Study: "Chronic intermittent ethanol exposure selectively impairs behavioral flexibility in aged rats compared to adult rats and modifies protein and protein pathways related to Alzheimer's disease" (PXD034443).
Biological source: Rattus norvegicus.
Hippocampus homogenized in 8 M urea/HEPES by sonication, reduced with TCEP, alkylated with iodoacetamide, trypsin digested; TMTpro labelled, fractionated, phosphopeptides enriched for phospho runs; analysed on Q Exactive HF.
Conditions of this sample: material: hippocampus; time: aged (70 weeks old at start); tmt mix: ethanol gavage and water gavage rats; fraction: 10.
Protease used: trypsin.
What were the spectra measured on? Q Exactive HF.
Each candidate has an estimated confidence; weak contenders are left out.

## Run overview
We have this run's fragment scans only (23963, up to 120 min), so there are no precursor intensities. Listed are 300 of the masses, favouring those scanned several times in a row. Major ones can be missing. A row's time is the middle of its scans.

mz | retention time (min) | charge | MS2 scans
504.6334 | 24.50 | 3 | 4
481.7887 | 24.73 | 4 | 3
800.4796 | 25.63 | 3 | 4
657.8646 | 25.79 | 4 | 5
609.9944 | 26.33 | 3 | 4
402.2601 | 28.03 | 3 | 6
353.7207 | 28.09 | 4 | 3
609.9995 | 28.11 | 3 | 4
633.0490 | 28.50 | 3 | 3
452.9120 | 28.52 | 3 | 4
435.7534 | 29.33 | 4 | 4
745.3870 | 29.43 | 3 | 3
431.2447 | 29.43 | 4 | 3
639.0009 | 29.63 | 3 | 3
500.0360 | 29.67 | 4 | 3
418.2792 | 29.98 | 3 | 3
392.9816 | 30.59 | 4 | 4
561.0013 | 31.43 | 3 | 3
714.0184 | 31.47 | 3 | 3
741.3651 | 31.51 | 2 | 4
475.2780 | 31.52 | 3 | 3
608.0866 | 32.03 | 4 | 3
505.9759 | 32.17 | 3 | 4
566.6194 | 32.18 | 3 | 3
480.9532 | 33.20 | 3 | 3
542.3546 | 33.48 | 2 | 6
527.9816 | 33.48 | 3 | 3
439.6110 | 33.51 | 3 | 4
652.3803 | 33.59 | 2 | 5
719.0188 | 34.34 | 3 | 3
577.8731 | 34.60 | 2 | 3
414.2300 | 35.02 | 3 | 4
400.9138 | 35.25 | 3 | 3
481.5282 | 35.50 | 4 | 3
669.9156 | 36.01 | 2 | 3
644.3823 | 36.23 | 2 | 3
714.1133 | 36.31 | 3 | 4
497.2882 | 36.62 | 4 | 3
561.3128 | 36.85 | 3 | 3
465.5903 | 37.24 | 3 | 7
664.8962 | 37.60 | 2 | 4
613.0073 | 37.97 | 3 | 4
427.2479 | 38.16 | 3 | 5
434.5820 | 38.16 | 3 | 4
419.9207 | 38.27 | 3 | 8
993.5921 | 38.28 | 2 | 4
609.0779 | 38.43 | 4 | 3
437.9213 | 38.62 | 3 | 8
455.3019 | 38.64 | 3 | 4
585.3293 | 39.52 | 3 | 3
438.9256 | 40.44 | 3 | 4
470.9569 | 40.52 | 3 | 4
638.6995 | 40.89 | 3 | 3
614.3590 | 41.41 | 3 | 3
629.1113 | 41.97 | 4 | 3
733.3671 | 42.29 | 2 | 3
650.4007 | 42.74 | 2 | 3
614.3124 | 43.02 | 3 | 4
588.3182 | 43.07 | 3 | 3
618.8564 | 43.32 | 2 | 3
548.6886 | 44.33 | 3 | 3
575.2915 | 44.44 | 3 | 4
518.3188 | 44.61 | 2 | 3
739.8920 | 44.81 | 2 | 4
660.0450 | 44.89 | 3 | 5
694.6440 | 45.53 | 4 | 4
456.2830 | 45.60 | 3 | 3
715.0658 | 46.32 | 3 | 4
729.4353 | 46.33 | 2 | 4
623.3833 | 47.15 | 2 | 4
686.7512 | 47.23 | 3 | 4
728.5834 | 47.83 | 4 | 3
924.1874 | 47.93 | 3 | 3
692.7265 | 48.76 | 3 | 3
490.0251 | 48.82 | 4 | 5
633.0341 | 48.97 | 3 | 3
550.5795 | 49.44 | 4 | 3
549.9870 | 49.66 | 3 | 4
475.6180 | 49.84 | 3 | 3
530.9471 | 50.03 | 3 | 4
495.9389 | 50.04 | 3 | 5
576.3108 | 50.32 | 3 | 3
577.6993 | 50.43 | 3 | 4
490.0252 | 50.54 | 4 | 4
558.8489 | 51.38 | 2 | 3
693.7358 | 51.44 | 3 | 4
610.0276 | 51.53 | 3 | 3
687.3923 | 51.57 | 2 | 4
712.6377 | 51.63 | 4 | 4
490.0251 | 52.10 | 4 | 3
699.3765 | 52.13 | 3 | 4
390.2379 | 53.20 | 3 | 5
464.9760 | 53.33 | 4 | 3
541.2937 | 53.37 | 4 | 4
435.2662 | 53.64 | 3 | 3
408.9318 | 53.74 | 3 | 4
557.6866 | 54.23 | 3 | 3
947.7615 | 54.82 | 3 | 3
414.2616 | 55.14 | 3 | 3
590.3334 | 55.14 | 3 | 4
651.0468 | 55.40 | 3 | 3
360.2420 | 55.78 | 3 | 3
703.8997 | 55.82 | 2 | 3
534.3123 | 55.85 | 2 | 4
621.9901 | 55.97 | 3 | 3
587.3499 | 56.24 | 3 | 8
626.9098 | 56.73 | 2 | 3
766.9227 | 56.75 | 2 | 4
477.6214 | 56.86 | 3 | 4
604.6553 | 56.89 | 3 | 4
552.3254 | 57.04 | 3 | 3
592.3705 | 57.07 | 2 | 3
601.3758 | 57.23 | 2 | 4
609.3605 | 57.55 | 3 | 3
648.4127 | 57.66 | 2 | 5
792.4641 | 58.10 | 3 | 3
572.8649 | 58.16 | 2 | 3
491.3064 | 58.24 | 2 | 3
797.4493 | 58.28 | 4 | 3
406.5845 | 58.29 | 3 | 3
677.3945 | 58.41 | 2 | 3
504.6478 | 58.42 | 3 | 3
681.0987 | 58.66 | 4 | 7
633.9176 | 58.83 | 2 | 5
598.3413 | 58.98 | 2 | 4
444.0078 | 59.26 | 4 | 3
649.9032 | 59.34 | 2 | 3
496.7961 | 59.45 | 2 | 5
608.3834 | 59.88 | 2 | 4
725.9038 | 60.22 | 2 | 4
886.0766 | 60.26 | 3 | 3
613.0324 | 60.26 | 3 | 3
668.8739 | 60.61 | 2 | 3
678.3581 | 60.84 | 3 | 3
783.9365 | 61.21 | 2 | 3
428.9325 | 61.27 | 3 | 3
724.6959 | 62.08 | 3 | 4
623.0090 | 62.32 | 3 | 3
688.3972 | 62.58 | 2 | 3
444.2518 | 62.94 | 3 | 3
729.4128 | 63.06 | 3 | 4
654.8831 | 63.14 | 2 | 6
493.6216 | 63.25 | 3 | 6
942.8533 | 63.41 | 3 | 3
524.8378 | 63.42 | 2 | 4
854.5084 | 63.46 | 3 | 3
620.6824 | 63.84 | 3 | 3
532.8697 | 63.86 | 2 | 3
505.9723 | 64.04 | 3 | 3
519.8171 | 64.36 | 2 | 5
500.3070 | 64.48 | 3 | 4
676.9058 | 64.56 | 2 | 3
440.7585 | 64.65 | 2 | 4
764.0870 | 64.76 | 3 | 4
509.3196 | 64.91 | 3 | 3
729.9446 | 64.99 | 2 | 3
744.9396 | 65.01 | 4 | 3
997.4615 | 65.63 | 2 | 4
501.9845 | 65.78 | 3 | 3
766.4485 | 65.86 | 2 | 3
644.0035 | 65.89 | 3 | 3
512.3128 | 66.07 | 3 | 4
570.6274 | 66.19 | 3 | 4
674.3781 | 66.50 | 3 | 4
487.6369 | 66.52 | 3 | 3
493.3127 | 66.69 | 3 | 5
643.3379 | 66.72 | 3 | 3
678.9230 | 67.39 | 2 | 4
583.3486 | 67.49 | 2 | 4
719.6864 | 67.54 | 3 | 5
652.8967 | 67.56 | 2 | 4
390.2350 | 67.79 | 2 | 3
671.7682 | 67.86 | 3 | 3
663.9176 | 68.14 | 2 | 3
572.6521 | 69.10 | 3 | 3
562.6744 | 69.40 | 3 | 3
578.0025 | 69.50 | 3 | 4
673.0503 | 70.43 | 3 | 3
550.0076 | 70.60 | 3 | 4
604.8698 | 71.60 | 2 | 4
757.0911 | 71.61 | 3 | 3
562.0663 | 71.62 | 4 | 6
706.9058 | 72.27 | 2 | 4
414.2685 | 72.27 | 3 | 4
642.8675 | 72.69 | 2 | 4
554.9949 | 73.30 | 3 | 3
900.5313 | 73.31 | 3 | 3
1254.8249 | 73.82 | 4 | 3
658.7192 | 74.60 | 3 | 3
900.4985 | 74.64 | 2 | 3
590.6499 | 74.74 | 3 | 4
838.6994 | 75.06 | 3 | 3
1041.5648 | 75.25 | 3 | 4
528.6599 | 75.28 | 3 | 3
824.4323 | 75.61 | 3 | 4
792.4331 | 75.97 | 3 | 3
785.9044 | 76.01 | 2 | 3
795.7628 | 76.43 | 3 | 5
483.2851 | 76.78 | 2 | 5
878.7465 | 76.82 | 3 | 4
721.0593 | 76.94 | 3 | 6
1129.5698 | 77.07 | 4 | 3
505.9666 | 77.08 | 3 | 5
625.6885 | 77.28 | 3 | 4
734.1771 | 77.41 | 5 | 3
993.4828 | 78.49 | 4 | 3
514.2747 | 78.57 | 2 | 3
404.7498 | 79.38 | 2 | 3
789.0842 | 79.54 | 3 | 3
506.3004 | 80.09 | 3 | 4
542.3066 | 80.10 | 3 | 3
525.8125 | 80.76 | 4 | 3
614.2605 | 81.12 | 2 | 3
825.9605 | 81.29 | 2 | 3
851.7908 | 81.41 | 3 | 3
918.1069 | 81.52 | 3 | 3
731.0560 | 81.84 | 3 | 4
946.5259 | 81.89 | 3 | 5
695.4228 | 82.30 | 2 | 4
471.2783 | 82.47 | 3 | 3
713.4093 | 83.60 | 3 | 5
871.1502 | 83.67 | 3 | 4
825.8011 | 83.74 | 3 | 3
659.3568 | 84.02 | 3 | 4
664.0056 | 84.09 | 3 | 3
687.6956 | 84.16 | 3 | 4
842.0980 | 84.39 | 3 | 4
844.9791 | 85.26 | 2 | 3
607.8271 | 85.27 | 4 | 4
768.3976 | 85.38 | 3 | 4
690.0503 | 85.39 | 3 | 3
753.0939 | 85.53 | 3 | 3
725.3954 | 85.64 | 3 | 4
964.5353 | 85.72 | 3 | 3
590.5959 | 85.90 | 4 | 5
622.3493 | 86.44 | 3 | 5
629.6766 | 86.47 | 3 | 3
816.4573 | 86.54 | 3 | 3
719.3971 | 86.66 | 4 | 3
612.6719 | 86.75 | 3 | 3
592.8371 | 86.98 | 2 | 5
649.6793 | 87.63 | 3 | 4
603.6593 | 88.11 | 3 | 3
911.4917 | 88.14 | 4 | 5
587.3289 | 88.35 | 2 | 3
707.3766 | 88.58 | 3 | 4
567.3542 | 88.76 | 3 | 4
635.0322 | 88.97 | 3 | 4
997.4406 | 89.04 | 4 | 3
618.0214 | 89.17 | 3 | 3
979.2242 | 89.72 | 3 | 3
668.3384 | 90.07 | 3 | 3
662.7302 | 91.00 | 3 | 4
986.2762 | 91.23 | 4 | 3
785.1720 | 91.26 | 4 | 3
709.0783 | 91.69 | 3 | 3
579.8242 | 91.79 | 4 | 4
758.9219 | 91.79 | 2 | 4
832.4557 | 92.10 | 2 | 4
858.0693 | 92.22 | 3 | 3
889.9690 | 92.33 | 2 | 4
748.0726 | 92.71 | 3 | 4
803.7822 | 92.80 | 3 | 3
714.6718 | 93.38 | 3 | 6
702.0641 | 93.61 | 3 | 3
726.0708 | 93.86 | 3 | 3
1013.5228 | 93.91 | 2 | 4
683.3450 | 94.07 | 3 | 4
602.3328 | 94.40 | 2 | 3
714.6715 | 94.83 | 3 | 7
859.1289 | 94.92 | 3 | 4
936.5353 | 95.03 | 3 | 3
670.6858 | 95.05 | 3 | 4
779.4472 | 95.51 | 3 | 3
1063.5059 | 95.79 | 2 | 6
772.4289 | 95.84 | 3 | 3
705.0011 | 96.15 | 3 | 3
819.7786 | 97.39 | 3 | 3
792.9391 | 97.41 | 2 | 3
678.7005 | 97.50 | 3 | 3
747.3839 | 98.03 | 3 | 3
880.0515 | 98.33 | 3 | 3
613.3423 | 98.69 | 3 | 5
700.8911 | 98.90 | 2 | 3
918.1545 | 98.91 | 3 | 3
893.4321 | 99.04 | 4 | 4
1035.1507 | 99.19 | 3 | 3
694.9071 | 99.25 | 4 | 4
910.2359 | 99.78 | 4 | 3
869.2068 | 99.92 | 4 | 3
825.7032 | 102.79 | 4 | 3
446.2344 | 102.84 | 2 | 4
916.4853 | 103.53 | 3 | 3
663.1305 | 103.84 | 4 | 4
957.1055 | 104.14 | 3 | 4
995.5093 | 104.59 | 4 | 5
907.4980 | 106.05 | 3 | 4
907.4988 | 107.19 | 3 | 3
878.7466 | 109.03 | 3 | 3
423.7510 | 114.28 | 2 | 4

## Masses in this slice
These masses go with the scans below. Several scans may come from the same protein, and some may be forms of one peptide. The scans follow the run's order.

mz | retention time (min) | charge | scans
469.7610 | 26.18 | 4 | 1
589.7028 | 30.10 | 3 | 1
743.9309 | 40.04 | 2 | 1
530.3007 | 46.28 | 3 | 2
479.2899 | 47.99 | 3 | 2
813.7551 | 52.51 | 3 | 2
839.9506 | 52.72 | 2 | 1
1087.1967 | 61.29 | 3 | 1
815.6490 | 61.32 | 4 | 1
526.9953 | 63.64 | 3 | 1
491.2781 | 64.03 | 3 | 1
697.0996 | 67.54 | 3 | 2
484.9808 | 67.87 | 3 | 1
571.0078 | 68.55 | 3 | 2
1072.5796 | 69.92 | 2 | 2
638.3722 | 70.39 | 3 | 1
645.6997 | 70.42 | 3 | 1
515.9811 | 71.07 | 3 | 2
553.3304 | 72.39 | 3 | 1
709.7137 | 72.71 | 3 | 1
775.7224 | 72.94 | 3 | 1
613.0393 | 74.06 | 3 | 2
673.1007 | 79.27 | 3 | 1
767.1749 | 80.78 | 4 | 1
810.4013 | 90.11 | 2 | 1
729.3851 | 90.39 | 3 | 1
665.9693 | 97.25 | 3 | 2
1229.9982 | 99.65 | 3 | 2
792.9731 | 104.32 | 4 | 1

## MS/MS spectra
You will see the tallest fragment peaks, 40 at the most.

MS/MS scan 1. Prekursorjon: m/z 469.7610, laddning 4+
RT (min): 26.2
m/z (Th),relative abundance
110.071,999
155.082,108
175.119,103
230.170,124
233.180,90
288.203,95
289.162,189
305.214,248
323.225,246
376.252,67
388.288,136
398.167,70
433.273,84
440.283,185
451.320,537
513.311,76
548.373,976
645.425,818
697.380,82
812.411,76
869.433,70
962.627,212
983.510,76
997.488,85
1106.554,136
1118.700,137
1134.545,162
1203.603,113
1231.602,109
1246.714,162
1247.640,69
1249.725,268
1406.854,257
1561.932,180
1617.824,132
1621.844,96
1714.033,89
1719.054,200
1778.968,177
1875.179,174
Ions assigned: 110.071 -> immonium H, 305.214 -> tag ion, 451.320 -> y1, 548.373 -> y2, 645.425 -> y3, 697.380 -> b3-H2O, 1106.554 -> a8, 1134.545 -> b8, 1203.603 -> a9, 1231.602 -> b9
Sequence: (+304.21)-HWSSSSASPPPK(+304.21)
ID confidence: 75%
Also possible: other (prob. 25%)
Source protein: Serine/arginine repetitive matrix 3 (Srrm3, D3ZQH1), if the peptide is right

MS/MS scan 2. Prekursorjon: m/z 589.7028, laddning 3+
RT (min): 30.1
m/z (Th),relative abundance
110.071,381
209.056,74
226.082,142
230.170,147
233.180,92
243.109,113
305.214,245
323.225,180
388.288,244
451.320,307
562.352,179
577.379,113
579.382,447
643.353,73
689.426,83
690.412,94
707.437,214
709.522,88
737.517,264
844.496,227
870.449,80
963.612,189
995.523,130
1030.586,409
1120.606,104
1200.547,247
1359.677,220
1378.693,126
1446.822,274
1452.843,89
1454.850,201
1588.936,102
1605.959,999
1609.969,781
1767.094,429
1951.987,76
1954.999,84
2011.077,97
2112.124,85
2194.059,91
Ions assigned: 305.214 -> tag ion, 451.320 -> y1, 562.352 -> y2-NH3, 579.382 -> y2, 689.426 -> y3-H2O, 690.412 -> y3-NH3, 707.437 -> y3, 709.522 -> a1, 737.517 -> b1, 963.612 -> b3, 1030.586 -> y6, 1767.094 -> precursor
Sequence: (+304.21)-K(+304.21)PEPQQK(+304.21)
ID confidence: 99%
Source protein: non-specific serine/threonine protein kinase (Srpk2, A0A8I6GM61)

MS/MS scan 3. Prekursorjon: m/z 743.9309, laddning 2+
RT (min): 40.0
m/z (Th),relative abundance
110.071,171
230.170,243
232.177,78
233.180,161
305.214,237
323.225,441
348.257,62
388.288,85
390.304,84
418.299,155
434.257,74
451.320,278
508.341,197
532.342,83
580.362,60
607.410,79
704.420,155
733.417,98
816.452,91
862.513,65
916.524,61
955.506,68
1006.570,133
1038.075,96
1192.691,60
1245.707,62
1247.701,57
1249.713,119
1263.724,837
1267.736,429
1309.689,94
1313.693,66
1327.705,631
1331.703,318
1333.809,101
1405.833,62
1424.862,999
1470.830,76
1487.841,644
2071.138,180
Ions assigned: 305.214 -> tag ion, 390.304 -> a1, 418.299 -> b1, 451.320 -> y1, 508.341 -> y2, 532.342 -> b2, 607.410 -> y3, 733.417 -> b4, 816.452 -> b5-CH4SO
Sequence: (+304.21)-LNSNM(+15.99)VGK(+304.21)
ID confidence: 90%
Source protein: Gamma-aminobutyric acid receptor subunit gamma-2 (Gabrg2, P18508) (or a close relative)

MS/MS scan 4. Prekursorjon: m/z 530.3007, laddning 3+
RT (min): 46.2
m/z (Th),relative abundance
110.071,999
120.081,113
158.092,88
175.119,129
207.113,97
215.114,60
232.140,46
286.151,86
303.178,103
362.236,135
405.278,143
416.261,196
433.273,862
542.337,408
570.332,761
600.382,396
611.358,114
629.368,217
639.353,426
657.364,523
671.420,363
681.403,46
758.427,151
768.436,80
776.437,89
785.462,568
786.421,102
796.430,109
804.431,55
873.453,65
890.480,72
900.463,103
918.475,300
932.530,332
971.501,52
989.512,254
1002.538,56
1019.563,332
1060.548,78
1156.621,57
Ions assigned: 110.071 -> immonium H, 120.081 -> immonium F, 158.092 -> y1-NH3, 175.119 -> y1, 215.114 -> y2-NH3, 232.140 -> y2, 286.151 -> y3-NH3, 303.178 -> y3, 362.236 -> b1, 405.278 -> a2, 416.261 -> y4, 433.273 -> b2, 542.337 -> a3, 570.332 -> b3, 600.382 -> y6, 629.368 -> a4, 639.353 -> b4-H2O, 657.364 -> b4, 671.420 -> y7, 768.436 -> y8-NH3, 776.437 -> a5, 785.462 -> y8, 786.421 -> b5-H2O, 804.431 -> b5, 890.480 -> a6, 900.463 -> b6-H2O, 918.475 -> b6, 932.530 -> y9, 971.501 -> b7-H2O, 989.512 -> b7, 1002.538 -> y10-NH3, 1019.563 -> y10, 1060.548 -> b8, 1156.621 -> y11
Sequence: (+304.21)-GAHSFNAALLAGR
ID confidence: 99%
Source protein: Serine dehydratase-like (Sdsl, A0A6N3IN21)

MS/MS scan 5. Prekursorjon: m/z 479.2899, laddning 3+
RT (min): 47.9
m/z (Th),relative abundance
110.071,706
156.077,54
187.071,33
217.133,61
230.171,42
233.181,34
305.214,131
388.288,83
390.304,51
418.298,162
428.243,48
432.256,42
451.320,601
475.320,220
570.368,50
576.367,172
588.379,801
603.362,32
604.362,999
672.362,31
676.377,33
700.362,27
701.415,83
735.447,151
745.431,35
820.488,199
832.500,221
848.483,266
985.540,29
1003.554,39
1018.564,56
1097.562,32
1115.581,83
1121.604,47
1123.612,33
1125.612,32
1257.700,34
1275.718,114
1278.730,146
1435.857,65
Ions assigned: 110.071 -> immonium H, 187.071 -> internal GE, 305.214 -> tag ion, 390.304 -> a1, 418.298 -> b1, 451.320 -> y1, 475.320 -> b2, 570.368 -> y2-H2O, 576.367 -> a3, 588.379 -> y2, 604.362 -> b3, 701.415 -> b4, 735.447 -> y3, 820.488 -> a5, 832.500 -> y4, 848.483 -> b5, 985.540 -> b6, 1018.564 -> y6, 1435.857 -> precursor
Sequence: (+304.21)-LGEPFHK(+304.21)
ID confidence: 99%
Source protein: Plexin-A4 (Plxna4, D3ZES7)

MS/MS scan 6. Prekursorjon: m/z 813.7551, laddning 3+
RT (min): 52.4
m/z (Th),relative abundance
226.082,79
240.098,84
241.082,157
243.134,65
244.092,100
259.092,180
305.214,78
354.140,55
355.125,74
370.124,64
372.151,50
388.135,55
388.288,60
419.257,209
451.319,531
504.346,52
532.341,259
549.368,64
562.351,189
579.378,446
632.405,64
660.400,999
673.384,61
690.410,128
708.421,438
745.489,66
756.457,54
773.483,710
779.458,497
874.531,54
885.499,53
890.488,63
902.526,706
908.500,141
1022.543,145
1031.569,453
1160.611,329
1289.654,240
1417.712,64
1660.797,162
Ions assigned: 226.082 -> internal NE-H2O, 241.082 -> internal EE-H2O, 243.134 -> internal LE, 244.092 -> internal NE, 259.092 -> internal EE, 305.214 -> tag ion, 354.140 -> internal EQN-H2O, 370.124 -> internal EEE-H2O, 372.151 -> internal EQN, 388.135 -> internal EEE, 419.257 -> b1, 451.319 -> y1, 504.346 -> a2, 532.341 -> b2, 562.351 -> y2-NH3, 579.378 -> y2, 632.405 -> a3, 660.400 -> b3, 690.410 -> y3-H2O, 708.421 -> y3, 745.489 -> a4, 756.457 -> b4-NH3, 773.483 -> b4, 779.458 -> y4, 874.531 -> a5, 885.499 -> b5-NH3, 890.488 -> y5-H2O, 902.526 -> b5, 908.500 -> y5, 1022.543 -> y6, 1031.569 -> b6, 1160.611 -> b7, 1289.654 -> b8, 1417.712 -> b9, 1660.797 -> b11
Sequence: (+304.21)-NLQLEEEEQNEAEQK(+304.21)
ID confidence: 99%
Source protein: Negative regulator of ubiquitin-like proteins 1 (Nub1, A0ABK0LZ87)

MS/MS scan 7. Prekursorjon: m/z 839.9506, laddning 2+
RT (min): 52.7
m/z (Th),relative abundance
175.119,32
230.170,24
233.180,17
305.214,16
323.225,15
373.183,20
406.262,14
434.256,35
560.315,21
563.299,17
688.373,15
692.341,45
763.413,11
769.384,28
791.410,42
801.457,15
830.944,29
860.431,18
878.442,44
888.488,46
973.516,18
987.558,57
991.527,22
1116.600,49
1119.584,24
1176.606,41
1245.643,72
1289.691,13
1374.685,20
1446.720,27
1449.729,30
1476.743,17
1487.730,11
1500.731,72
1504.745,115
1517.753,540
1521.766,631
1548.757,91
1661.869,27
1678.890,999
Ions assigned: 175.119 -> y1, 305.214 -> tag ion, 373.183 -> y3-NH3, 406.262 -> a1, 434.256 -> b1, 560.315 -> y5, 563.299 -> b2, 688.373 -> y6, 692.341 -> b3, 763.413 -> a4, 791.410 -> b4, 801.457 -> y7, 830.944 -> precursor-H2O 2+, 860.431 -> b5-H2O, 878.442 -> b5, 888.488 -> y8, 973.516 -> b6-H2O, 987.558 -> y9, 991.527 -> b6, 1116.600 -> y10, 1119.584 -> b7, 1176.606 -> b8, 1245.643 -> y11, 1289.691 -> b9, 1678.890 -> precursor
Sequence: (+304.21)-EEEVSLQGINTR
ID confidence: 99%
Source protein: Wiskott-Aldrich syndrome protein family member (Wasf2, Q5FWU0)

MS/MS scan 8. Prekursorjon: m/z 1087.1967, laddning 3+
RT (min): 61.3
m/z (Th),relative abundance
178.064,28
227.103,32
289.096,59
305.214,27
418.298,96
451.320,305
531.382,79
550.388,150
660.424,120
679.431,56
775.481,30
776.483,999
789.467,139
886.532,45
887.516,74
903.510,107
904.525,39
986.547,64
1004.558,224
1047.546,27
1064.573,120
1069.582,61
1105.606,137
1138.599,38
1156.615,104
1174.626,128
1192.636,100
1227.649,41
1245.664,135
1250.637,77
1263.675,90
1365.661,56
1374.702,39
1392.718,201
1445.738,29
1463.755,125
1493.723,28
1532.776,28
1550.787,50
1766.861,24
Ions assigned: 227.103 -> internal PE, 289.096 -> internal C(+57.02)Q, 305.214 -> tag ion, 418.298 -> b1, 451.320 -> y1, 531.382 -> b2, 550.388 -> y2, 660.424 -> b3, 679.431 -> y3, 776.483 -> y4, 789.467 -> b4, 886.532 -> y5-H2O, 887.516 -> y5-NH3, 903.510 -> b5, 986.547 -> b6-H2O, 1004.558 -> b6, 1047.546 -> y6-NH3, 1064.573 -> y6, 1105.606 -> b7, 1174.626 -> b8-H2O, 1192.636 -> b8, 1245.664 -> b9-H2O, 1250.637 -> y8, 1263.675 -> b9, 1365.661 -> y9, 1374.702 -> b10-H2O, 1392.718 -> b10, 1445.738 -> b11-H2O, 1463.755 -> b11, 1493.723 -> y10, 1532.776 -> b12-H2O, 1550.787 -> b12, 1766.861 -> b14
Sequence: (+304.21)-ILEENTTSAEASSEQDGEC(+57.02)QPEVK(+304.21)
ID confidence: 99%
Source protein: non-specific serine/threonine protein kinase (Srpk2, A0A8I6GM61)

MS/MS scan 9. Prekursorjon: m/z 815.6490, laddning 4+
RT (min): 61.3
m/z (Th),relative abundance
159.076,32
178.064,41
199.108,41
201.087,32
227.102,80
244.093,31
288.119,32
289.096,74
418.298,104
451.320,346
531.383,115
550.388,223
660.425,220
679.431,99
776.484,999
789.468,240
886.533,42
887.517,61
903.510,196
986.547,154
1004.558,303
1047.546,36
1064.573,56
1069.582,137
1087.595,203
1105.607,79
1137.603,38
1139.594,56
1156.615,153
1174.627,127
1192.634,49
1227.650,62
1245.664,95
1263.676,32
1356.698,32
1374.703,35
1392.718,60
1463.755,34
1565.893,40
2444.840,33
Same neutral mass as scan 8, at another charge and at about the same time. Shared peaks include that scan's b9, b10, b11, y1, y2, y3, y4 and y6.
Ions assigned: 159.076 -> internal SA, 199.108 -> internal PE-CO, 201.087 -> internal AE, 227.102 -> internal PE, 244.093 -> internal EN, 288.119 -> internal SAE, 289.096 -> internal C(+57.02)Q, 418.298 -> b1, 451.320 -> y1, 531.383 -> b2, 550.388 -> y2, 660.425 -> b3, 679.431 -> y3, 776.484 -> y4, 789.468 -> b4, 886.533 -> y5-H2O, 887.517 -> y5-NH3, 903.510 -> b5, 986.547 -> b6-H2O, 1004.558 -> b6, 1047.546 -> y6-NH3, 1064.573 -> y6, 1087.595 -> b7-H2O, 1105.607 -> b7, 1174.627 -> b8-H2O, 1192.634 -> b8, 1245.664 -> b9-H2O, 1263.676 -> b9, 1374.703 -> b10-H2O, 1392.718 -> b10, 1463.755 -> b11
Sequence: (+304.21)-ILEENTTSAEASSEQDGEC(+57.02)QPEVK(+304.21)
ID confidence: 99%
Source protein: non-specific serine/threonine protein kinase (Srpk2, A0A8I6GM61)

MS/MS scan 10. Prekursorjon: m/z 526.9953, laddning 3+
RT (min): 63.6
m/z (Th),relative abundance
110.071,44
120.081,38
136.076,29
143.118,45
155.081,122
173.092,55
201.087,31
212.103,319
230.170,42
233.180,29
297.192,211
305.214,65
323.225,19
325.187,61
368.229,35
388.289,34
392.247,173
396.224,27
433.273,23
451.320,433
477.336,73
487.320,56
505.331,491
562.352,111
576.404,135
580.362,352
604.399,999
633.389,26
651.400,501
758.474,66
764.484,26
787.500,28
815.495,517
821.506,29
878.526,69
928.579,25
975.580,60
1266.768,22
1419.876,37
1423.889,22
Ions assigned: 155.081 -> internal PG, 173.092 -> internal AE-CO, 201.087 -> internal AE, 212.103 -> internal PGG, 305.214 -> tag ion, 325.187 -> internal PGGI, 392.247 -> b1, 396.224 -> internal PGGIA, 451.320 -> y1, 477.336 -> a2, 487.320 -> b2-H2O, 505.331 -> b2, 562.352 -> y2-H2O, 576.404 -> a3, 580.362 -> y2, 604.399 -> b3, 633.389 -> y3-H2O, 651.400 -> y3, 758.474 -> b5, 764.484 -> y4, 787.500 -> a6, 815.495 -> b6, 821.506 -> y5, 878.526 -> y6, 928.579 -> b7, 975.580 -> y7
Sequence: (+304.21)-SLVPGGIAEK(+304.21)
ID confidence: 99%
Source protein: Multiple PDZ domain protein (Mpdz, O55164)

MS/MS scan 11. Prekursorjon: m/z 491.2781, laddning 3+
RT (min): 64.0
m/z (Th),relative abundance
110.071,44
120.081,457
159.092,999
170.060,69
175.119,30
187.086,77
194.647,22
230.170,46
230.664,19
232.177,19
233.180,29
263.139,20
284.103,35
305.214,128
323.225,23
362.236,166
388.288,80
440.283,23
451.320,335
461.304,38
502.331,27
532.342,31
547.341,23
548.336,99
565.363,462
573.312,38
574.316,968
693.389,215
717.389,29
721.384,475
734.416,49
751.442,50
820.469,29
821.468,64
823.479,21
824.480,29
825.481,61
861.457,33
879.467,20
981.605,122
Ions assigned: 120.081 -> immonium F, 159.092 -> immonium W, 305.214 -> tag ion, 362.236 -> b1, 451.320 -> y1, 548.336 -> y2-NH3, 565.363 -> y2, 574.316 -> b3, 693.389 -> a4, 721.384 -> b4, 734.416 -> y3-NH3, 751.442 -> y3
Sequence: (+304.21)-GPDFWNK(+304.21)
ID confidence: 99%
Source protein: Ufm1-specific protease 2 (Ufsp2, Q5XIB4)

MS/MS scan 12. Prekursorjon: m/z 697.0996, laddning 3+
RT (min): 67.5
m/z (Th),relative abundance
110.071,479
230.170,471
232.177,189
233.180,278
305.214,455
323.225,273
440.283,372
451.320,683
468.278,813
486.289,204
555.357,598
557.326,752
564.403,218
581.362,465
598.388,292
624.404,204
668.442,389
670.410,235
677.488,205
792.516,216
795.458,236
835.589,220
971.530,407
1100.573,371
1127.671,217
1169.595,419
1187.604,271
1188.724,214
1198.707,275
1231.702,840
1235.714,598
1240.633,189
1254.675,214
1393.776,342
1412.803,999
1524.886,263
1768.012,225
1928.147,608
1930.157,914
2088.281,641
Ions assigned: 305.214 -> tag ion, 451.320 -> y1, 564.403 -> y2, 677.488 -> y3, 792.516 -> y4, 1127.671 -> b4, 1198.707 -> b5, 1412.803 -> b7
Sequence: (+304.21)-NK(+304.21)EFAVDIIK(+304.21)
ID confidence: 99%
Source protein: inorganic diphosphatase (Ppa1, Q499R7)

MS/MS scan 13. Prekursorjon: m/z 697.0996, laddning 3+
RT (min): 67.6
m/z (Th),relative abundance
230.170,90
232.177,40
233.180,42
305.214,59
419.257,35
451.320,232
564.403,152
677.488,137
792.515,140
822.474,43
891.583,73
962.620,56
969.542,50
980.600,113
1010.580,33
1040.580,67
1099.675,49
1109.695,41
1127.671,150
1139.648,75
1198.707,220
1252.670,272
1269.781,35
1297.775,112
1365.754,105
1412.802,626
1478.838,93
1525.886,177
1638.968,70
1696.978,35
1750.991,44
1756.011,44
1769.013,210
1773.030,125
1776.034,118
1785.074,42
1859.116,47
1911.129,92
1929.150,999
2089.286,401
The same precursor as scan 12 and at about the same time. Recurring here: that scan's b4, b5, b7, y1, y2, y3 and y4.
Ions assigned: 305.214 -> tag ion, 419.257 -> b1, 451.320 -> y1, 564.403 -> y2, 677.488 -> y3, 792.515 -> y4, 891.583 -> y5, 962.620 -> y6, 980.600 -> b3, 1099.675 -> a4, 1109.695 -> y7, 1127.671 -> b4, 1198.707 -> b5, 1269.781 -> a6, 1297.775 -> b6, 1412.802 -> b7, 1525.886 -> b8, 1638.968 -> b9, 2089.286 -> precursor
Sequence: (+304.21)-NK(+304.21)EFAVDIIK(+304.21)
ID confidence: 99%
Source protein: inorganic diphosphatase (Ppa1, Q499R7)

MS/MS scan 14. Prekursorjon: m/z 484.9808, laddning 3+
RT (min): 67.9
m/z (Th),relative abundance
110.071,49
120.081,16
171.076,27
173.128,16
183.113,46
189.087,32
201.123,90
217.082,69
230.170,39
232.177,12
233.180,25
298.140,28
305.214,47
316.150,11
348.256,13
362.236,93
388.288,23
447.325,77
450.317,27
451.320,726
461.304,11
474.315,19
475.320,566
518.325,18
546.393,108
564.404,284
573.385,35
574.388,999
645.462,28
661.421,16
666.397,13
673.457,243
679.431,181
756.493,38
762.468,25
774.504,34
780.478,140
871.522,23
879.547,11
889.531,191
Ions assigned: 173.128 -> internal VT-CO, 183.113 -> internal VT-H2O, 189.087 -> internal TD-CO, 201.123 -> internal VT, 217.082 -> internal TD, 298.140 -> internal VTD-H2O, 305.214 -> tag ion, 316.150 -> internal VTD, 362.236 -> b1, 447.325 -> a2, 451.320 -> y1, 475.320 -> b2, 546.393 -> a3, 564.404 -> y2, 574.388 -> b3, 645.462 -> a4, 661.421 -> y3-H2O, 673.457 -> b4, 679.431 -> y3, 756.493 -> b5-H2O, 762.468 -> y4-H2O, 774.504 -> b5, 780.478 -> y4, 871.522 -> b6-H2O, 879.547 -> y5, 889.531 -> b6
Sequence: (+304.21)-GLVVTDIK(+304.21)
ID confidence: 99%
Source protein: Chitinase domain-containing protein 1 (Chid1, A0JPQ9)

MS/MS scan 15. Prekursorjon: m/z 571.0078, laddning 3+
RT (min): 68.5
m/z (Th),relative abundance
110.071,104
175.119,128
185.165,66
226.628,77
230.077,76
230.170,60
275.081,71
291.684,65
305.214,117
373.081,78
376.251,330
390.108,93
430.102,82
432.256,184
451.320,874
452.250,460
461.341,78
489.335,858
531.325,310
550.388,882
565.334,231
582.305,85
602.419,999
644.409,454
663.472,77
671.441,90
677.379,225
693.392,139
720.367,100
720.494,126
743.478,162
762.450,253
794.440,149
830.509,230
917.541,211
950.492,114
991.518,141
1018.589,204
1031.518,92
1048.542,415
Ions assigned: 230.077 -> internal ND, 275.081 -> internal C(+57.02)N, 305.214 -> tag ion, 376.251 -> b1, 390.108 -> internal C(+57.02)ND, 451.320 -> y1, 461.341 -> a2, 489.335 -> b2, 550.388 -> y2, 565.334 -> precursor-NH3 3+, 602.419 -> b3, 663.472 -> y3, 720.494 -> y4, 762.450 -> b4, 991.518 -> b6, 1031.518 -> b7-NH3, 1048.542 -> b7
Sequence: (+304.21)-AILC(+57.02)NDGLVK(+304.21)
ID confidence: 99%
Source protein: PRKCA-binding protein (Pick1, Q9EP80)
Further peaks fit a co-eluting peptide: (+304.21)-M(+15.99)LQTSSVLVSGLR, charge 3, m/z 571.00; its peaks: 175.119 -> y1, 432.256 -> y4, 531.325 -> y5, 644.409 -> y6, 693.392 -> b3, 743.478 -> y7, 794.440 -> b4, 830.509 -> y8, 917.541 -> y9, 1018.589 -> y10

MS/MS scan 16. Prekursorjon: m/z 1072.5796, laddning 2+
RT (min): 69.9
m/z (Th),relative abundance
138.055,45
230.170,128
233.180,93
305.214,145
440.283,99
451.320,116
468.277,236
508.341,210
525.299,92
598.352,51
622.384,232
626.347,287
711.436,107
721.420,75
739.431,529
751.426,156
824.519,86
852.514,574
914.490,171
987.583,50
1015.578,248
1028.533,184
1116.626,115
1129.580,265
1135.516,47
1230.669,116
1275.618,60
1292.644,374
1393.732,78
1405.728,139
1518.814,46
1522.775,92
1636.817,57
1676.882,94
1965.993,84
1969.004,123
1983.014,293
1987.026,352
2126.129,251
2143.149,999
Ions assigned: 305.214 -> tag ion, 440.283 -> a1, 451.320 -> y1, 468.277 -> b1, 508.341 -> y2, 525.299 -> b2, 598.352 -> a3, 622.384 -> y3, 626.347 -> b3, 711.436 -> a4, 721.420 -> b4-H2O, 739.431 -> b4, 751.426 -> y4, 824.519 -> a5, 852.514 -> b5, 914.490 -> y5, 987.583 -> a6, 1015.578 -> b6, 1028.533 -> y6, 1116.626 -> b7, 1129.580 -> y7, 1230.669 -> b8, 1275.618 -> y8-NH3, 1292.644 -> y8, 1393.732 -> b9, 1405.728 -> y9, 1518.814 -> y10, 1522.775 -> b10, 1636.817 -> b11, 1676.882 -> y12
Sequence: (+304.21)-YGTLIYTNYENGK(+304.21)
ID confidence: 99%
Source protein: Glutathione S-transferase P (Gstp1, P04906)

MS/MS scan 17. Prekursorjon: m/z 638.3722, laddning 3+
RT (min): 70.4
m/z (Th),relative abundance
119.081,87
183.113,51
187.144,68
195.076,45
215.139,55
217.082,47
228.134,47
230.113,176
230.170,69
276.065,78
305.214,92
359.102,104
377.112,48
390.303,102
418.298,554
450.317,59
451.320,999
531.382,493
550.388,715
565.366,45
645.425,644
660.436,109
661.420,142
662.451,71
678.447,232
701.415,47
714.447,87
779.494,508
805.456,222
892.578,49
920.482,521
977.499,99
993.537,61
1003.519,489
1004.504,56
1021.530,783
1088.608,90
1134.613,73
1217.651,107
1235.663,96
Ions assigned: 187.144 -> internal TI-CO, 215.139 -> internal TI, 217.082 -> internal DT, 228.134 -> internal LN, 230.113 -> internal TQ, 276.065 -> internal C(+57.02)D, 305.214 -> tag ion, 359.102 -> internal C(+57.02)DT-H2O, 377.112 -> internal C(+57.02)DT, 390.303 -> a1, 418.298 -> b1, 451.320 -> y1, 531.382 -> b2, 550.388 -> y2, 645.425 -> b3, 660.436 -> y3-H2O, 661.420 -> y3-NH3, 678.447 -> y3, 779.494 -> y4, 805.456 -> b4, 892.578 -> y5, 920.482 -> b5, 993.537 -> a6, 1003.519 -> b6-H2O, 1004.504 -> b6-NH3, 1021.530 -> b6, 1134.613 -> b7, 1217.651 -> b8-H2O, 1235.663 -> b8
Sequence: (+304.21)-ILNC(+57.02)DTITQVK(+304.21)
ID confidence: 99%
Source protein: Plexin-A4 (Plxna4, D3ZES7)

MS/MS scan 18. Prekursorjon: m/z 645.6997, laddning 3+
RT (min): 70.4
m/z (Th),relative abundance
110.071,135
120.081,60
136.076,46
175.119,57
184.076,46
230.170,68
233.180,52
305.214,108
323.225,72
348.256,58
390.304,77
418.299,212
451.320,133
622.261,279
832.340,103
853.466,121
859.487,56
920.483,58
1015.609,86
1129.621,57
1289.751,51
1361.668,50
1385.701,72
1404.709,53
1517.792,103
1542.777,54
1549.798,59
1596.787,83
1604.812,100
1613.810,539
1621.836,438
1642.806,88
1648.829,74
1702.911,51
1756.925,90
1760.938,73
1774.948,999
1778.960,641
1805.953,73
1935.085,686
Ions assigned: no ion series assigned
Sequence: not identified

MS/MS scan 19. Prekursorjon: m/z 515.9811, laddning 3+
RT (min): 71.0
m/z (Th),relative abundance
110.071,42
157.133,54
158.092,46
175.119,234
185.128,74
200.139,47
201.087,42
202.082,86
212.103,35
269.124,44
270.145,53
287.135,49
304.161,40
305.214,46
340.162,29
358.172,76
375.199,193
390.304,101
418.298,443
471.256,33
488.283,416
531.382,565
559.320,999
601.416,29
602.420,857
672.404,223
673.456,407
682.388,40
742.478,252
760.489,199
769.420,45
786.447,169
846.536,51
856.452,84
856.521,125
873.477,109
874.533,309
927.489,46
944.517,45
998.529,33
Ions assigned: 157.133 -> internal IA-CO, 158.092 -> y1-NH3, 175.119 -> y1, 185.128 -> internal IA, 201.087 -> internal AE, 202.082 -> internal SN, 287.135 -> y2-NH3, 304.161 -> y2, 305.214 -> tag ion, 358.172 -> y3-NH3, 375.199 -> y3, 390.304 -> a1, 418.298 -> b1, 471.256 -> y4-NH3, 488.283 -> y4, 531.382 -> b2, 559.320 -> y5, 602.420 -> b3, 672.404 -> y6, 673.456 -> b4, 742.478 -> b5-H2O, 760.489 -> b5, 769.420 -> y7-NH3, 786.447 -> y7, 846.536 -> a6, 856.452 -> y8-NH3, 856.521 -> b6-H2O, 873.477 -> y8, 874.533 -> b6, 927.489 -> y9-NH3, 944.517 -> y9, 998.529 -> y10-NH3
Sequence: (+304.21)-IIAASNIALAER
ID confidence: 99%
Source protein: Inositol monophosphatase 1 (Impa1, P97697)

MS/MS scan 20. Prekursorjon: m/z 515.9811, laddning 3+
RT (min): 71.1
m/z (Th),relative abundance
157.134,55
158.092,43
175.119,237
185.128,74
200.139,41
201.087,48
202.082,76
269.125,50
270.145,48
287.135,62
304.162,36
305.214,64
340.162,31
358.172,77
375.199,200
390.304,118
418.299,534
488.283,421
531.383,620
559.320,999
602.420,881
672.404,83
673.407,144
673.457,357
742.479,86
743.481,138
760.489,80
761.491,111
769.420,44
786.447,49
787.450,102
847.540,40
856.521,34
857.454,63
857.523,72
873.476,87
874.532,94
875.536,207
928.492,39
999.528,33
The same precursor as scan 19 and at about the same time. Recurring here: that scan's y1, y2, y3, y4, y5, y6, y7 and y8.
Ions assigned: 157.134 -> internal IA-CO, 158.092 -> y1-NH3, 175.119 -> y1, 185.128 -> internal IA, 201.087 -> internal AE, 202.082 -> internal SN, 287.135 -> y2-NH3, 304.162 -> y2, 305.214 -> tag ion, 358.172 -> y3-NH3, 375.199 -> y3, 390.304 -> a1, 418.299 -> b1, 488.283 -> y4, 531.383 -> b2, 559.320 -> y5, 602.420 -> b3, 672.404 -> y6, 673.457 -> b4, 742.479 -> b5-H2O, 760.489 -> b5, 769.420 -> y7-NH3, 786.447 -> y7, 856.521 -> b6-H2O, 873.476 -> y8, 874.532 -> b6
Sequence: (+304.21)-IIAASNIALAER
ID confidence: 99%
Source protein: Inositol monophosphatase 1 (Impa1, P97697)

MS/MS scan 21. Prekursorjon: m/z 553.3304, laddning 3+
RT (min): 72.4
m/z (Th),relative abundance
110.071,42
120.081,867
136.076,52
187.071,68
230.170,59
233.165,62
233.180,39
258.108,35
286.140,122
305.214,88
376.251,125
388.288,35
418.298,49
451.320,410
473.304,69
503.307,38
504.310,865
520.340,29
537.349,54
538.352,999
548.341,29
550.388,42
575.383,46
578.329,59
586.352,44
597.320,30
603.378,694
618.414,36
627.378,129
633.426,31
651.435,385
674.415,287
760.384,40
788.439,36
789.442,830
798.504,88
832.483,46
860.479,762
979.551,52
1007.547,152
Ions assigned: 120.081 -> immonium F, 187.071 -> internal AD, 258.108 -> internal ADA, 286.140 -> internal VAD, 305.214 -> tag ion, 376.251 -> b1, 451.320 -> y1, 504.310 -> b2, 520.340 -> y2-H2O, 538.352 -> y2, 575.383 -> a3, 586.352 -> b3-NH3, 603.378 -> b3, 633.426 -> y3-H2O, 651.435 -> y3, 674.415 -> b4, 789.442 -> b5, 798.504 -> y4, 832.483 -> a6, 860.479 -> b6, 979.551 -> a7, 1007.547 -> b7
Sequence: (+304.21)-AQVADAFLSK(+304.21)
ID confidence: 99%
Source protein: Conserved oligomeric Golgi complex subunit 6 (Cog6, Q68FP9)

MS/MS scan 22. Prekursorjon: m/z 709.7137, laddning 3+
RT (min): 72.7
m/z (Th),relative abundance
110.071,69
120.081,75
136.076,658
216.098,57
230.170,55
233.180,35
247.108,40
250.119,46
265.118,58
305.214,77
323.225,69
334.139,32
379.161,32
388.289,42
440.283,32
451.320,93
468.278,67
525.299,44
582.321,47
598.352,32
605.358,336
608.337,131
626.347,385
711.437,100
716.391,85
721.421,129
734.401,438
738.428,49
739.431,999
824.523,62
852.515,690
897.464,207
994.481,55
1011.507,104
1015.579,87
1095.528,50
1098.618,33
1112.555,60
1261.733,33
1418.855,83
Compared with scan 16, this peptide measures about 17.03 Da lighter. The peaks in common include scan 16's b1, b2, b3, b4, b5, b6 and y1. Moved by the same mass: that scan's y3 to 605.358, y4 to 734.401, y5 to 897.464, y6 to 1011.507, y7 to 1112.555.
Ions assigned: 136.076 -> immonium Y, 216.098 -> internal TN, 247.108 -> internal YT-H2O, 265.118 -> internal YT, 305.214 -> tag ion, 379.161 -> internal YTN, 440.283 -> a1, 451.320 -> y1, 468.278 -> b1, 525.299 -> b2, 598.352 -> a3, 605.358 -> y3, 608.337 -> b3-H2O, 626.347 -> b3, 711.437 -> a4, 716.391 -> y4-H2O, 721.421 -> b4-H2O, 734.401 -> y4, 739.431 -> b4, 824.523 -> a5, 852.515 -> b5, 897.464 -> y5, 994.481 -> y6-NH3, 1011.507 -> y6, 1015.579 -> b6, 1095.528 -> y7-NH3, 1098.618 -> b7-H2O, 1112.555 -> y7
Sequence: (+304.21)-YGTLIYTNYEN(-17.03)GK(+304.21)
ID confidence: 75%
Also possible: other (prob. 25%)
Source protein: Glutathione S-transferase P (Gstp1, P04906), if the peptide is right

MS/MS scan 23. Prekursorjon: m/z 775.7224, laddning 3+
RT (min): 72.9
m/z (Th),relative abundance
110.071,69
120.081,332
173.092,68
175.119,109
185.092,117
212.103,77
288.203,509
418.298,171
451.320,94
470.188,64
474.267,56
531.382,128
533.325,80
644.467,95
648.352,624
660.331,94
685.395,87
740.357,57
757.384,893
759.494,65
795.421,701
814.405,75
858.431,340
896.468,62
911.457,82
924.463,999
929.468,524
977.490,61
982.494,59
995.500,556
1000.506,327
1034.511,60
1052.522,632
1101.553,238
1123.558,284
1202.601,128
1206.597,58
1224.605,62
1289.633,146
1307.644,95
Ions assigned: 120.081 -> immonium F, 173.092 -> internal AT, 175.119 -> y1, 288.203 -> y2, 418.298 -> b1, 470.188 -> internal PGEAD, 474.267 -> y4, 533.325 -> b2, 648.352 -> b3, 660.331 -> y6, 740.357 -> y7-NH3, 757.384 -> y7, 795.421 -> b4, 858.431 -> y8, 896.468 -> a5, 911.457 -> y9-H2O, 924.463 -> b5, 929.468 -> y9, 977.490 -> b6-H2O, 982.494 -> y10-H2O, 995.500 -> b6, 1000.506 -> y10, 1034.511 -> b7-H2O, 1052.522 -> b7, 1101.553 -> y11, 1123.558 -> b8, 1202.601 -> y12, 1206.597 -> b9-H2O, 1224.605 -> b9, 1307.644 -> b10-H2O
Sequence: (+304.21)-LDDFEAGATTAATPGEADLR
ID confidence: 99%
Source protein: FAS-associated death domain protein (Fadd, Q8R2E7)

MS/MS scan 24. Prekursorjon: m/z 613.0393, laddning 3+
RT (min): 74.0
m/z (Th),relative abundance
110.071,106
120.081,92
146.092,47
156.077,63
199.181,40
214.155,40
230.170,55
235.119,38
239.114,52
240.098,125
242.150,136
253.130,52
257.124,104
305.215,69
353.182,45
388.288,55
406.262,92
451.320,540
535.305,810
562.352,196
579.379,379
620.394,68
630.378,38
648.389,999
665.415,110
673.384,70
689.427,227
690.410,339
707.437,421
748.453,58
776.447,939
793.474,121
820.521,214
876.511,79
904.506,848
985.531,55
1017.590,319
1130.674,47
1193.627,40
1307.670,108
Ions assigned: 214.155 -> internal LQ-CO, 242.150 -> internal LQ, 257.124 -> internal QQ, 305.215 -> tag ion, 406.262 -> b1, 451.320 -> y1, 535.305 -> b2, 562.352 -> y2-NH3, 579.379 -> y2, 620.394 -> a3, 630.378 -> b3-H2O, 648.389 -> b3, 689.427 -> y3-H2O, 690.410 -> y3-NH3, 707.437 -> y3, 748.453 -> a4, 776.447 -> b4, 820.521 -> y4, 876.511 -> a5, 904.506 -> b5, 1017.590 -> b6, 1130.674 -> b7
Sequence: (+304.21)-TELQQLIQQK(+304.21)
ID confidence: 99%
Source protein: Phosphoinositide 3-kinase regulatory subunit 4 (Pik3r4, P0C0R5)

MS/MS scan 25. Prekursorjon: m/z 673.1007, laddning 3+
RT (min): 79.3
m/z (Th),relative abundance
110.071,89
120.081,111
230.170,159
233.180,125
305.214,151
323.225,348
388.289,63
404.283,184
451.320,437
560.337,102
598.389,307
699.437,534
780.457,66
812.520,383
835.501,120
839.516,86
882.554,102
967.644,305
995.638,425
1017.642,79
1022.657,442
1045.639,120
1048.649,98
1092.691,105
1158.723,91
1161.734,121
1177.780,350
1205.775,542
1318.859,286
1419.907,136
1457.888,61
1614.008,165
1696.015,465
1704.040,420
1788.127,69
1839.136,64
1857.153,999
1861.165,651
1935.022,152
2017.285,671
Ions assigned: no ion series assigned
Sequence: no peptide assigned

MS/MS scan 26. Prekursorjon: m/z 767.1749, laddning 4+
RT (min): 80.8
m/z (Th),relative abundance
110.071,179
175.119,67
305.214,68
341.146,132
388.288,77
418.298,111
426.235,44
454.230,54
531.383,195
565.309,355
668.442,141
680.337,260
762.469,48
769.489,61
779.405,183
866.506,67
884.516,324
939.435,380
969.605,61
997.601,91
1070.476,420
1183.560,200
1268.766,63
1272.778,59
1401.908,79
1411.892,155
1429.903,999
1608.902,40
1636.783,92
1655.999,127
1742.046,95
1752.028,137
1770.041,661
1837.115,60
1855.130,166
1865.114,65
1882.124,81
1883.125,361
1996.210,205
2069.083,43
Ions assigned: 110.071 -> immonium H, 175.119 -> y1, 305.214 -> tag ion, 341.146 -> internal PEN, 418.298 -> b1, 454.230 -> internal PENI, 531.383 -> b2, 565.309 -> y5, 668.442 -> b3, 680.337 -> y6, 762.469 -> internal TDIK(+304.21), 769.489 -> b4, 779.405 -> y7, 866.506 -> b5-H2O, 884.516 -> b5, 939.435 -> y8, 969.605 -> a6, 997.601 -> b6, 1070.476 -> y9, 1183.560 -> y10, 1401.908 -> a7, 1411.892 -> b7-H2O, 1429.903 -> b7, 1636.783 -> y14, 1655.999 -> b9, 1742.046 -> a10, 1752.028 -> b10-H2O, 1770.041 -> b10, 1855.130 -> a11, 1865.114 -> b11-H2O, 1883.125 -> b11, 1996.210 -> b12, 2069.083 -> y15
Sequence: (+304.21)-IIHTDIK(+304.21)PENILMC(+57.02)VDGAYVR
ID confidence: 99%
Source protein: non-specific serine/threonine protein kinase (Srpk2, A0A8I6GM61)

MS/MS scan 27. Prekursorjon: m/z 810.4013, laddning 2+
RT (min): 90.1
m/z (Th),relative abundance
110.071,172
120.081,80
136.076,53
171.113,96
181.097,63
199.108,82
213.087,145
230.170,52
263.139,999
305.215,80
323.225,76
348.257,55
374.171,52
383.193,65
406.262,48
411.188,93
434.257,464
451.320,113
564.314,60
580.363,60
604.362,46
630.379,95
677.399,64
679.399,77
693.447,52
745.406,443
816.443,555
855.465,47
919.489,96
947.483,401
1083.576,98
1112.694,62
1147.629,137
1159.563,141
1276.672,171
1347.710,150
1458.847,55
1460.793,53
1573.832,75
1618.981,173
Ions assigned: 120.081 -> immonium F, 171.113 -> internal PT-CO, 181.097 -> internal PT-H2O, 199.108 -> internal PT, 213.087 -> internal PD, 263.139 -> y2, 305.215 -> tag ion, 383.193 -> internal PVDA, 406.262 -> a1, 411.188 -> internal PDPT, 434.257 -> b1, 630.379 -> b3, 745.406 -> b4, 816.443 -> b5, 919.489 -> a6, 947.483 -> b6, 1159.563 -> b8
Sequence: (+304.21)-EPVDAMPDPTPF
ID confidence: 99%
Source protein: Coiled-coil domain containing 92 (Ccdc92, D3ZBX9)

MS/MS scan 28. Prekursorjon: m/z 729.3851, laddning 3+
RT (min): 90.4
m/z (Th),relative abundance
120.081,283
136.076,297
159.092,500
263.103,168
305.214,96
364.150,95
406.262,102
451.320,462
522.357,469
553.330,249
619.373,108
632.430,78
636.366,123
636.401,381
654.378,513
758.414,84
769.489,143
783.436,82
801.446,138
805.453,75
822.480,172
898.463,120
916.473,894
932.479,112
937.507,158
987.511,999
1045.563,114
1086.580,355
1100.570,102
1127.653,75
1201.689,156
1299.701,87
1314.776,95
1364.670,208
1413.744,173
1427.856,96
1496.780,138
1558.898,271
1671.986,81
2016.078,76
Ions assigned: 120.081 -> immonium F, 136.076 -> immonium Y, 159.092 -> immonium W, 263.103 -> internal FD, 305.214 -> tag ion, 364.150 -> internal TFD, 406.262 -> b1, 451.320 -> y1, 522.357 -> y2, 553.330 -> b2, 619.373 -> y3-NH3, 636.366 -> b3-H2O, 636.401 -> y3, 654.378 -> b3, 783.436 -> b4-H2O, 801.446 -> b4, 805.453 -> y4-NH3, 822.480 -> y4, 898.463 -> b5-H2O, 916.473 -> b5, 937.507 -> y5, 987.511 -> b6, 1086.580 -> b7, 1100.570 -> y6, 1364.670 -> b9
Sequence: (+304.21)-TFTFDAVYDWNAK(+304.21)
ID confidence: 99%
Source protein: Kinesin-like protein (Kif3b, A0ABK0LAF7)

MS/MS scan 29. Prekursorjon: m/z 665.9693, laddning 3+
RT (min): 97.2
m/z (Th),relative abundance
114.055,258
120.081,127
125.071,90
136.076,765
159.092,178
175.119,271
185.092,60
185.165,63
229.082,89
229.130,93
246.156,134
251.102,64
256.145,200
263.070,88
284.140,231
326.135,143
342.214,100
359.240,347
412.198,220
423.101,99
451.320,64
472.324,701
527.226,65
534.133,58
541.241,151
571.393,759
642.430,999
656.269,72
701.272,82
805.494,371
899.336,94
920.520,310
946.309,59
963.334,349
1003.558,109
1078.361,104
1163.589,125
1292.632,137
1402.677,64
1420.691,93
Ions assigned: 114.055 -> b1, 136.076 -> immonium Y, 159.092 -> immonium W, 175.119 -> y1, 229.082 -> b2, 229.130 -> y2-NH3, 246.156 -> y2, 256.145 -> internal PW-CO, 263.070 -> internal M(+15.99)D, 284.140 -> internal PW, 326.135 -> b3, 342.214 -> y3-NH3, 359.240 -> y3, 412.198 -> internal PWQ, 423.101 -> internal C(+57.02)M(+15.99)D, 472.324 -> y4, 527.226 -> internal DPWQ, 541.241 -> internal PWQE, 571.393 -> y5, 642.430 -> y6, 701.272 -> internal PWQEC(+57.02), 805.494 -> y7, 920.520 -> y8, 1003.558 -> y9-CH4SO, 1163.589 -> y10-CH4SO, 1292.632 -> y11-CH4SO, 1420.691 -> y12-CH4SO
Sequence: (+42.01)-ADPWQEC(+57.02)M(+15.99)DYAVILAR
ID confidence: 95%
Source protein: Inositol monophosphatase 1 (Impa1, P97697)

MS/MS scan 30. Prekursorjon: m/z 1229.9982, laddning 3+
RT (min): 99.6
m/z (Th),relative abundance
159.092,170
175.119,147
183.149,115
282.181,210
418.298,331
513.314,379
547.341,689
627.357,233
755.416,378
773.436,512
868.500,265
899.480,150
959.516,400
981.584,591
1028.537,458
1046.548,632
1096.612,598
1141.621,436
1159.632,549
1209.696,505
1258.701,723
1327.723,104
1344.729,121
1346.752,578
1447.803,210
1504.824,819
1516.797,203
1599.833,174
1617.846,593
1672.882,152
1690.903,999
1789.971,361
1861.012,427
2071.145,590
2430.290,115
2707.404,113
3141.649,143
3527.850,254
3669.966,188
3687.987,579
Ions assigned: 159.092 -> immonium W, 175.119 -> y1, 282.181 -> internal PIA, 418.298 -> b1, 513.314 -> y4, 547.341 -> b2, 627.357 -> y5, 755.416 -> y6, 773.436 -> b4, 868.500 -> y7, 959.516 -> b5, 981.584 -> y8, 1028.537 -> b6-H2O, 1046.548 -> b6, 1096.612 -> y9, 1141.621 -> b7-H2O, 1159.632 -> b7, 1209.696 -> y10, 1258.701 -> b8, 1327.723 -> b9-H2O, 1346.752 -> y11, 1447.803 -> y12, 1504.824 -> y13, 1516.797 -> b11, 1599.833 -> b12-H2O, 1617.846 -> b12, 1672.882 -> y14-H2O, 1690.903 -> y14, 1789.971 -> y15, 1861.012 -> y16, 2071.145 -> y18, 2430.290 -> y22, 2707.404 -> b22, 3141.649 -> y28, 3687.987 -> precursor
Sequence: (+304.21)-IEPEWSIVSGNTPIAVWGTHLDLIQNPQIR
ID confidence: 99%
Source protein: Plexin-A4 (Plxna4, D3ZES7)

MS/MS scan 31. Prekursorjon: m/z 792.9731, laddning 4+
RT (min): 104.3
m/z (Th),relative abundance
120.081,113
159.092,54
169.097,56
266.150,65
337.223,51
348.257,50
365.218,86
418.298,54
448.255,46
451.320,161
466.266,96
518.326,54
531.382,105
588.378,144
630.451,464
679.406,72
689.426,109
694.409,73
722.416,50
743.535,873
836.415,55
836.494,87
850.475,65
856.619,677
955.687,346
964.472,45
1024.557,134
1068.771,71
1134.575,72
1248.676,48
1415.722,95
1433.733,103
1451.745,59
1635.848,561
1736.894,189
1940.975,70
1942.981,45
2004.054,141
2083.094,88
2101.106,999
Ions assigned: 120.081 -> immonium F, 169.097 -> internal PA, 266.150 -> internal PPA, 365.218 -> internal PPAV, 418.298 -> b1, 451.320 -> y1, 466.266 -> internal PPAVT, 531.382 -> b2, 588.378 -> y2, 630.451 -> b3, 689.426 -> y3, 743.535 -> b4, 836.494 -> y4, 856.619 -> b5, 955.687 -> b6, 1024.557 -> y6, 1068.771 -> b7, 1248.676 -> y8-NH3, 1635.848 -> y12, 1736.894 -> y13, 2004.054 -> y16, 2083.094 -> y17-H2O, 2101.106 -> y17
Sequence: (+304.21)-LLVILVIPPAVTPGTDQLGMFTHK(+304.21)
ID confidence: 99%
Source protein: Chitinase domain-containing protein 1 (Chid1, A0JPQ9)

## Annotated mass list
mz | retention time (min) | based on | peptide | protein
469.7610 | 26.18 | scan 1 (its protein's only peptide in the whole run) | (+304.21)-HWSSSSASPPPK(+304.21) (uncertain) | Srrm3, if the peptide is right (rests on one peptide)
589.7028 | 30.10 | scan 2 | (+304.21)-K(+304.21)PEPQQK(+304.21) | Srpk2
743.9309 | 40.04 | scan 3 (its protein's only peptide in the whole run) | (+304.21)-LNSNM(+15.99)VGK(+304.21) | Gabrg2 (or a close relative) (rests on one peptide)
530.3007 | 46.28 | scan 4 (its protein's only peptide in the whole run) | (+304.21)-GAHSFNAALLAGR | Sdsl (rests on one peptide)
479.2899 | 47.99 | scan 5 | (+304.21)-LGEPFHK(+304.21) | Plxna4
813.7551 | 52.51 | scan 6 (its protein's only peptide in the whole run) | (+304.21)-NLQLEEEEQNEAEQK(+304.21) | Nub1 (rests on one peptide)
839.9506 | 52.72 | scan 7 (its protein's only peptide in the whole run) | (+304.21)-EEEVSLQGINTR | Wasf2 (rests on one peptide)
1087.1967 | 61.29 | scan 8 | (+304.21)-ILEENTTSAEASSEQDGEC(+57.02)QPEVK(+304.21) | Srpk2
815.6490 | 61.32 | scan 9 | (+304.21)-ILEENTTSAEASSEQDGEC(+57.02)QPEVK(+304.21) | Srpk2
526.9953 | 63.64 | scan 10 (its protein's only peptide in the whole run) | (+304.21)-SLVPGGIAEK(+304.21) | Mpdz (rests on one peptide)
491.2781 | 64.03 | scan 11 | (+304.21)-GPDFWNK(+304.21) | Ufsp2
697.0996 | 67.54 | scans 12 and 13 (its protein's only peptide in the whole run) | (+304.21)-NK(+304.21)EFAVDIIK(+304.21) | Ppa1 (rests on one peptide)
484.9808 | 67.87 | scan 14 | (+304.21)-GLVVTDIK(+304.21) | Chid1
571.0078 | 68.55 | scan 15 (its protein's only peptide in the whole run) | (+304.21)-AILC(+57.02)NDGLVK(+304.21) | Pick1 (rests on one peptide)
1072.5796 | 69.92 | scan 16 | (+304.21)-YGTLIYTNYENGK(+304.21) | Gstp1
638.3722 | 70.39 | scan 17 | (+304.21)-ILNC(+57.02)DTITQVK(+304.21) | Plxna4
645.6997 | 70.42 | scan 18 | unassigned | -
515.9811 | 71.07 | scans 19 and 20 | (+304.21)-IIAASNIALAER | Impa1
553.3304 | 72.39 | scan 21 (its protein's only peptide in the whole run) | (+304.21)-AQVADAFLSK(+304.21) | Cog6 (rests on one peptide)
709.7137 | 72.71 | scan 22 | (+304.21)-YGTLIYTNYEN(-17.03)GK(+304.21) (uncertain) | Gstp1, if the peptide is right
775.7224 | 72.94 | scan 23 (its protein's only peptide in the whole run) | (+304.21)-LDDFEAGATTAATPGEADLR | Fadd (rests on one peptide)
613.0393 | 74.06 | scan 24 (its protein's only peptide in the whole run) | (+304.21)-TELQQLIQQK(+304.21) | Pik3r4 (rests on one peptide)
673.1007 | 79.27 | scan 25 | unassigned | -
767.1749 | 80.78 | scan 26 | (+304.21)-IIHTDIK(+304.21)PENILMC(+57.02)VDGAYVR | Srpk2
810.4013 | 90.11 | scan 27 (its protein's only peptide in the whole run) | (+304.21)-EPVDAMPDPTPF | Ccdc92 (rests on one peptide)
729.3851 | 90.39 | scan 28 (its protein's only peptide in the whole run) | (+304.21)-TFTFDAVYDWNAK(+304.21) | Kif3b (rests on one peptide)
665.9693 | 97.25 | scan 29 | (+42.01)-ADPWQEC(+57.02)M(+15.99)DYAVILAR | Impa1
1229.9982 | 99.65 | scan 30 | (+304.21)-IEPEWSIVSGNTPIAVWGTHLDLIQNPQIR | Plxna4
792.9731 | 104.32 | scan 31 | (+304.21)-LLVILVIPPAVTPGTDQLGMFTHK(+304.21) | Chid1

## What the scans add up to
- Scans 2, 8, 9 and 26: 3 peptides of non-specific serine/threonine protein kinase (Srpk2, A0A8I6GM61). These scans cover residues 179-185, 374-394 and 465-488 of its 847 residues.
- Scans 5, 17 and 30: 3 peptides of Plexin-A4 (Plxna4, D3ZES7). These scans cover residues 148-154, 1044-1073 and 1518-1528 of its 1893 residues.
- Scans 14 and 31: 2 peptides of Chitinase domain-containing protein 1 (Chid1, A0JPQ9). These scans cover residues 49-56 and 221-244 of its 393 residues.
- Scans 19, 20 and 29: 2 peptides of Inositol monophosphatase 1 (Impa1, P97697). These scans cover residues 2-17 and 250-261 of its 277 residues.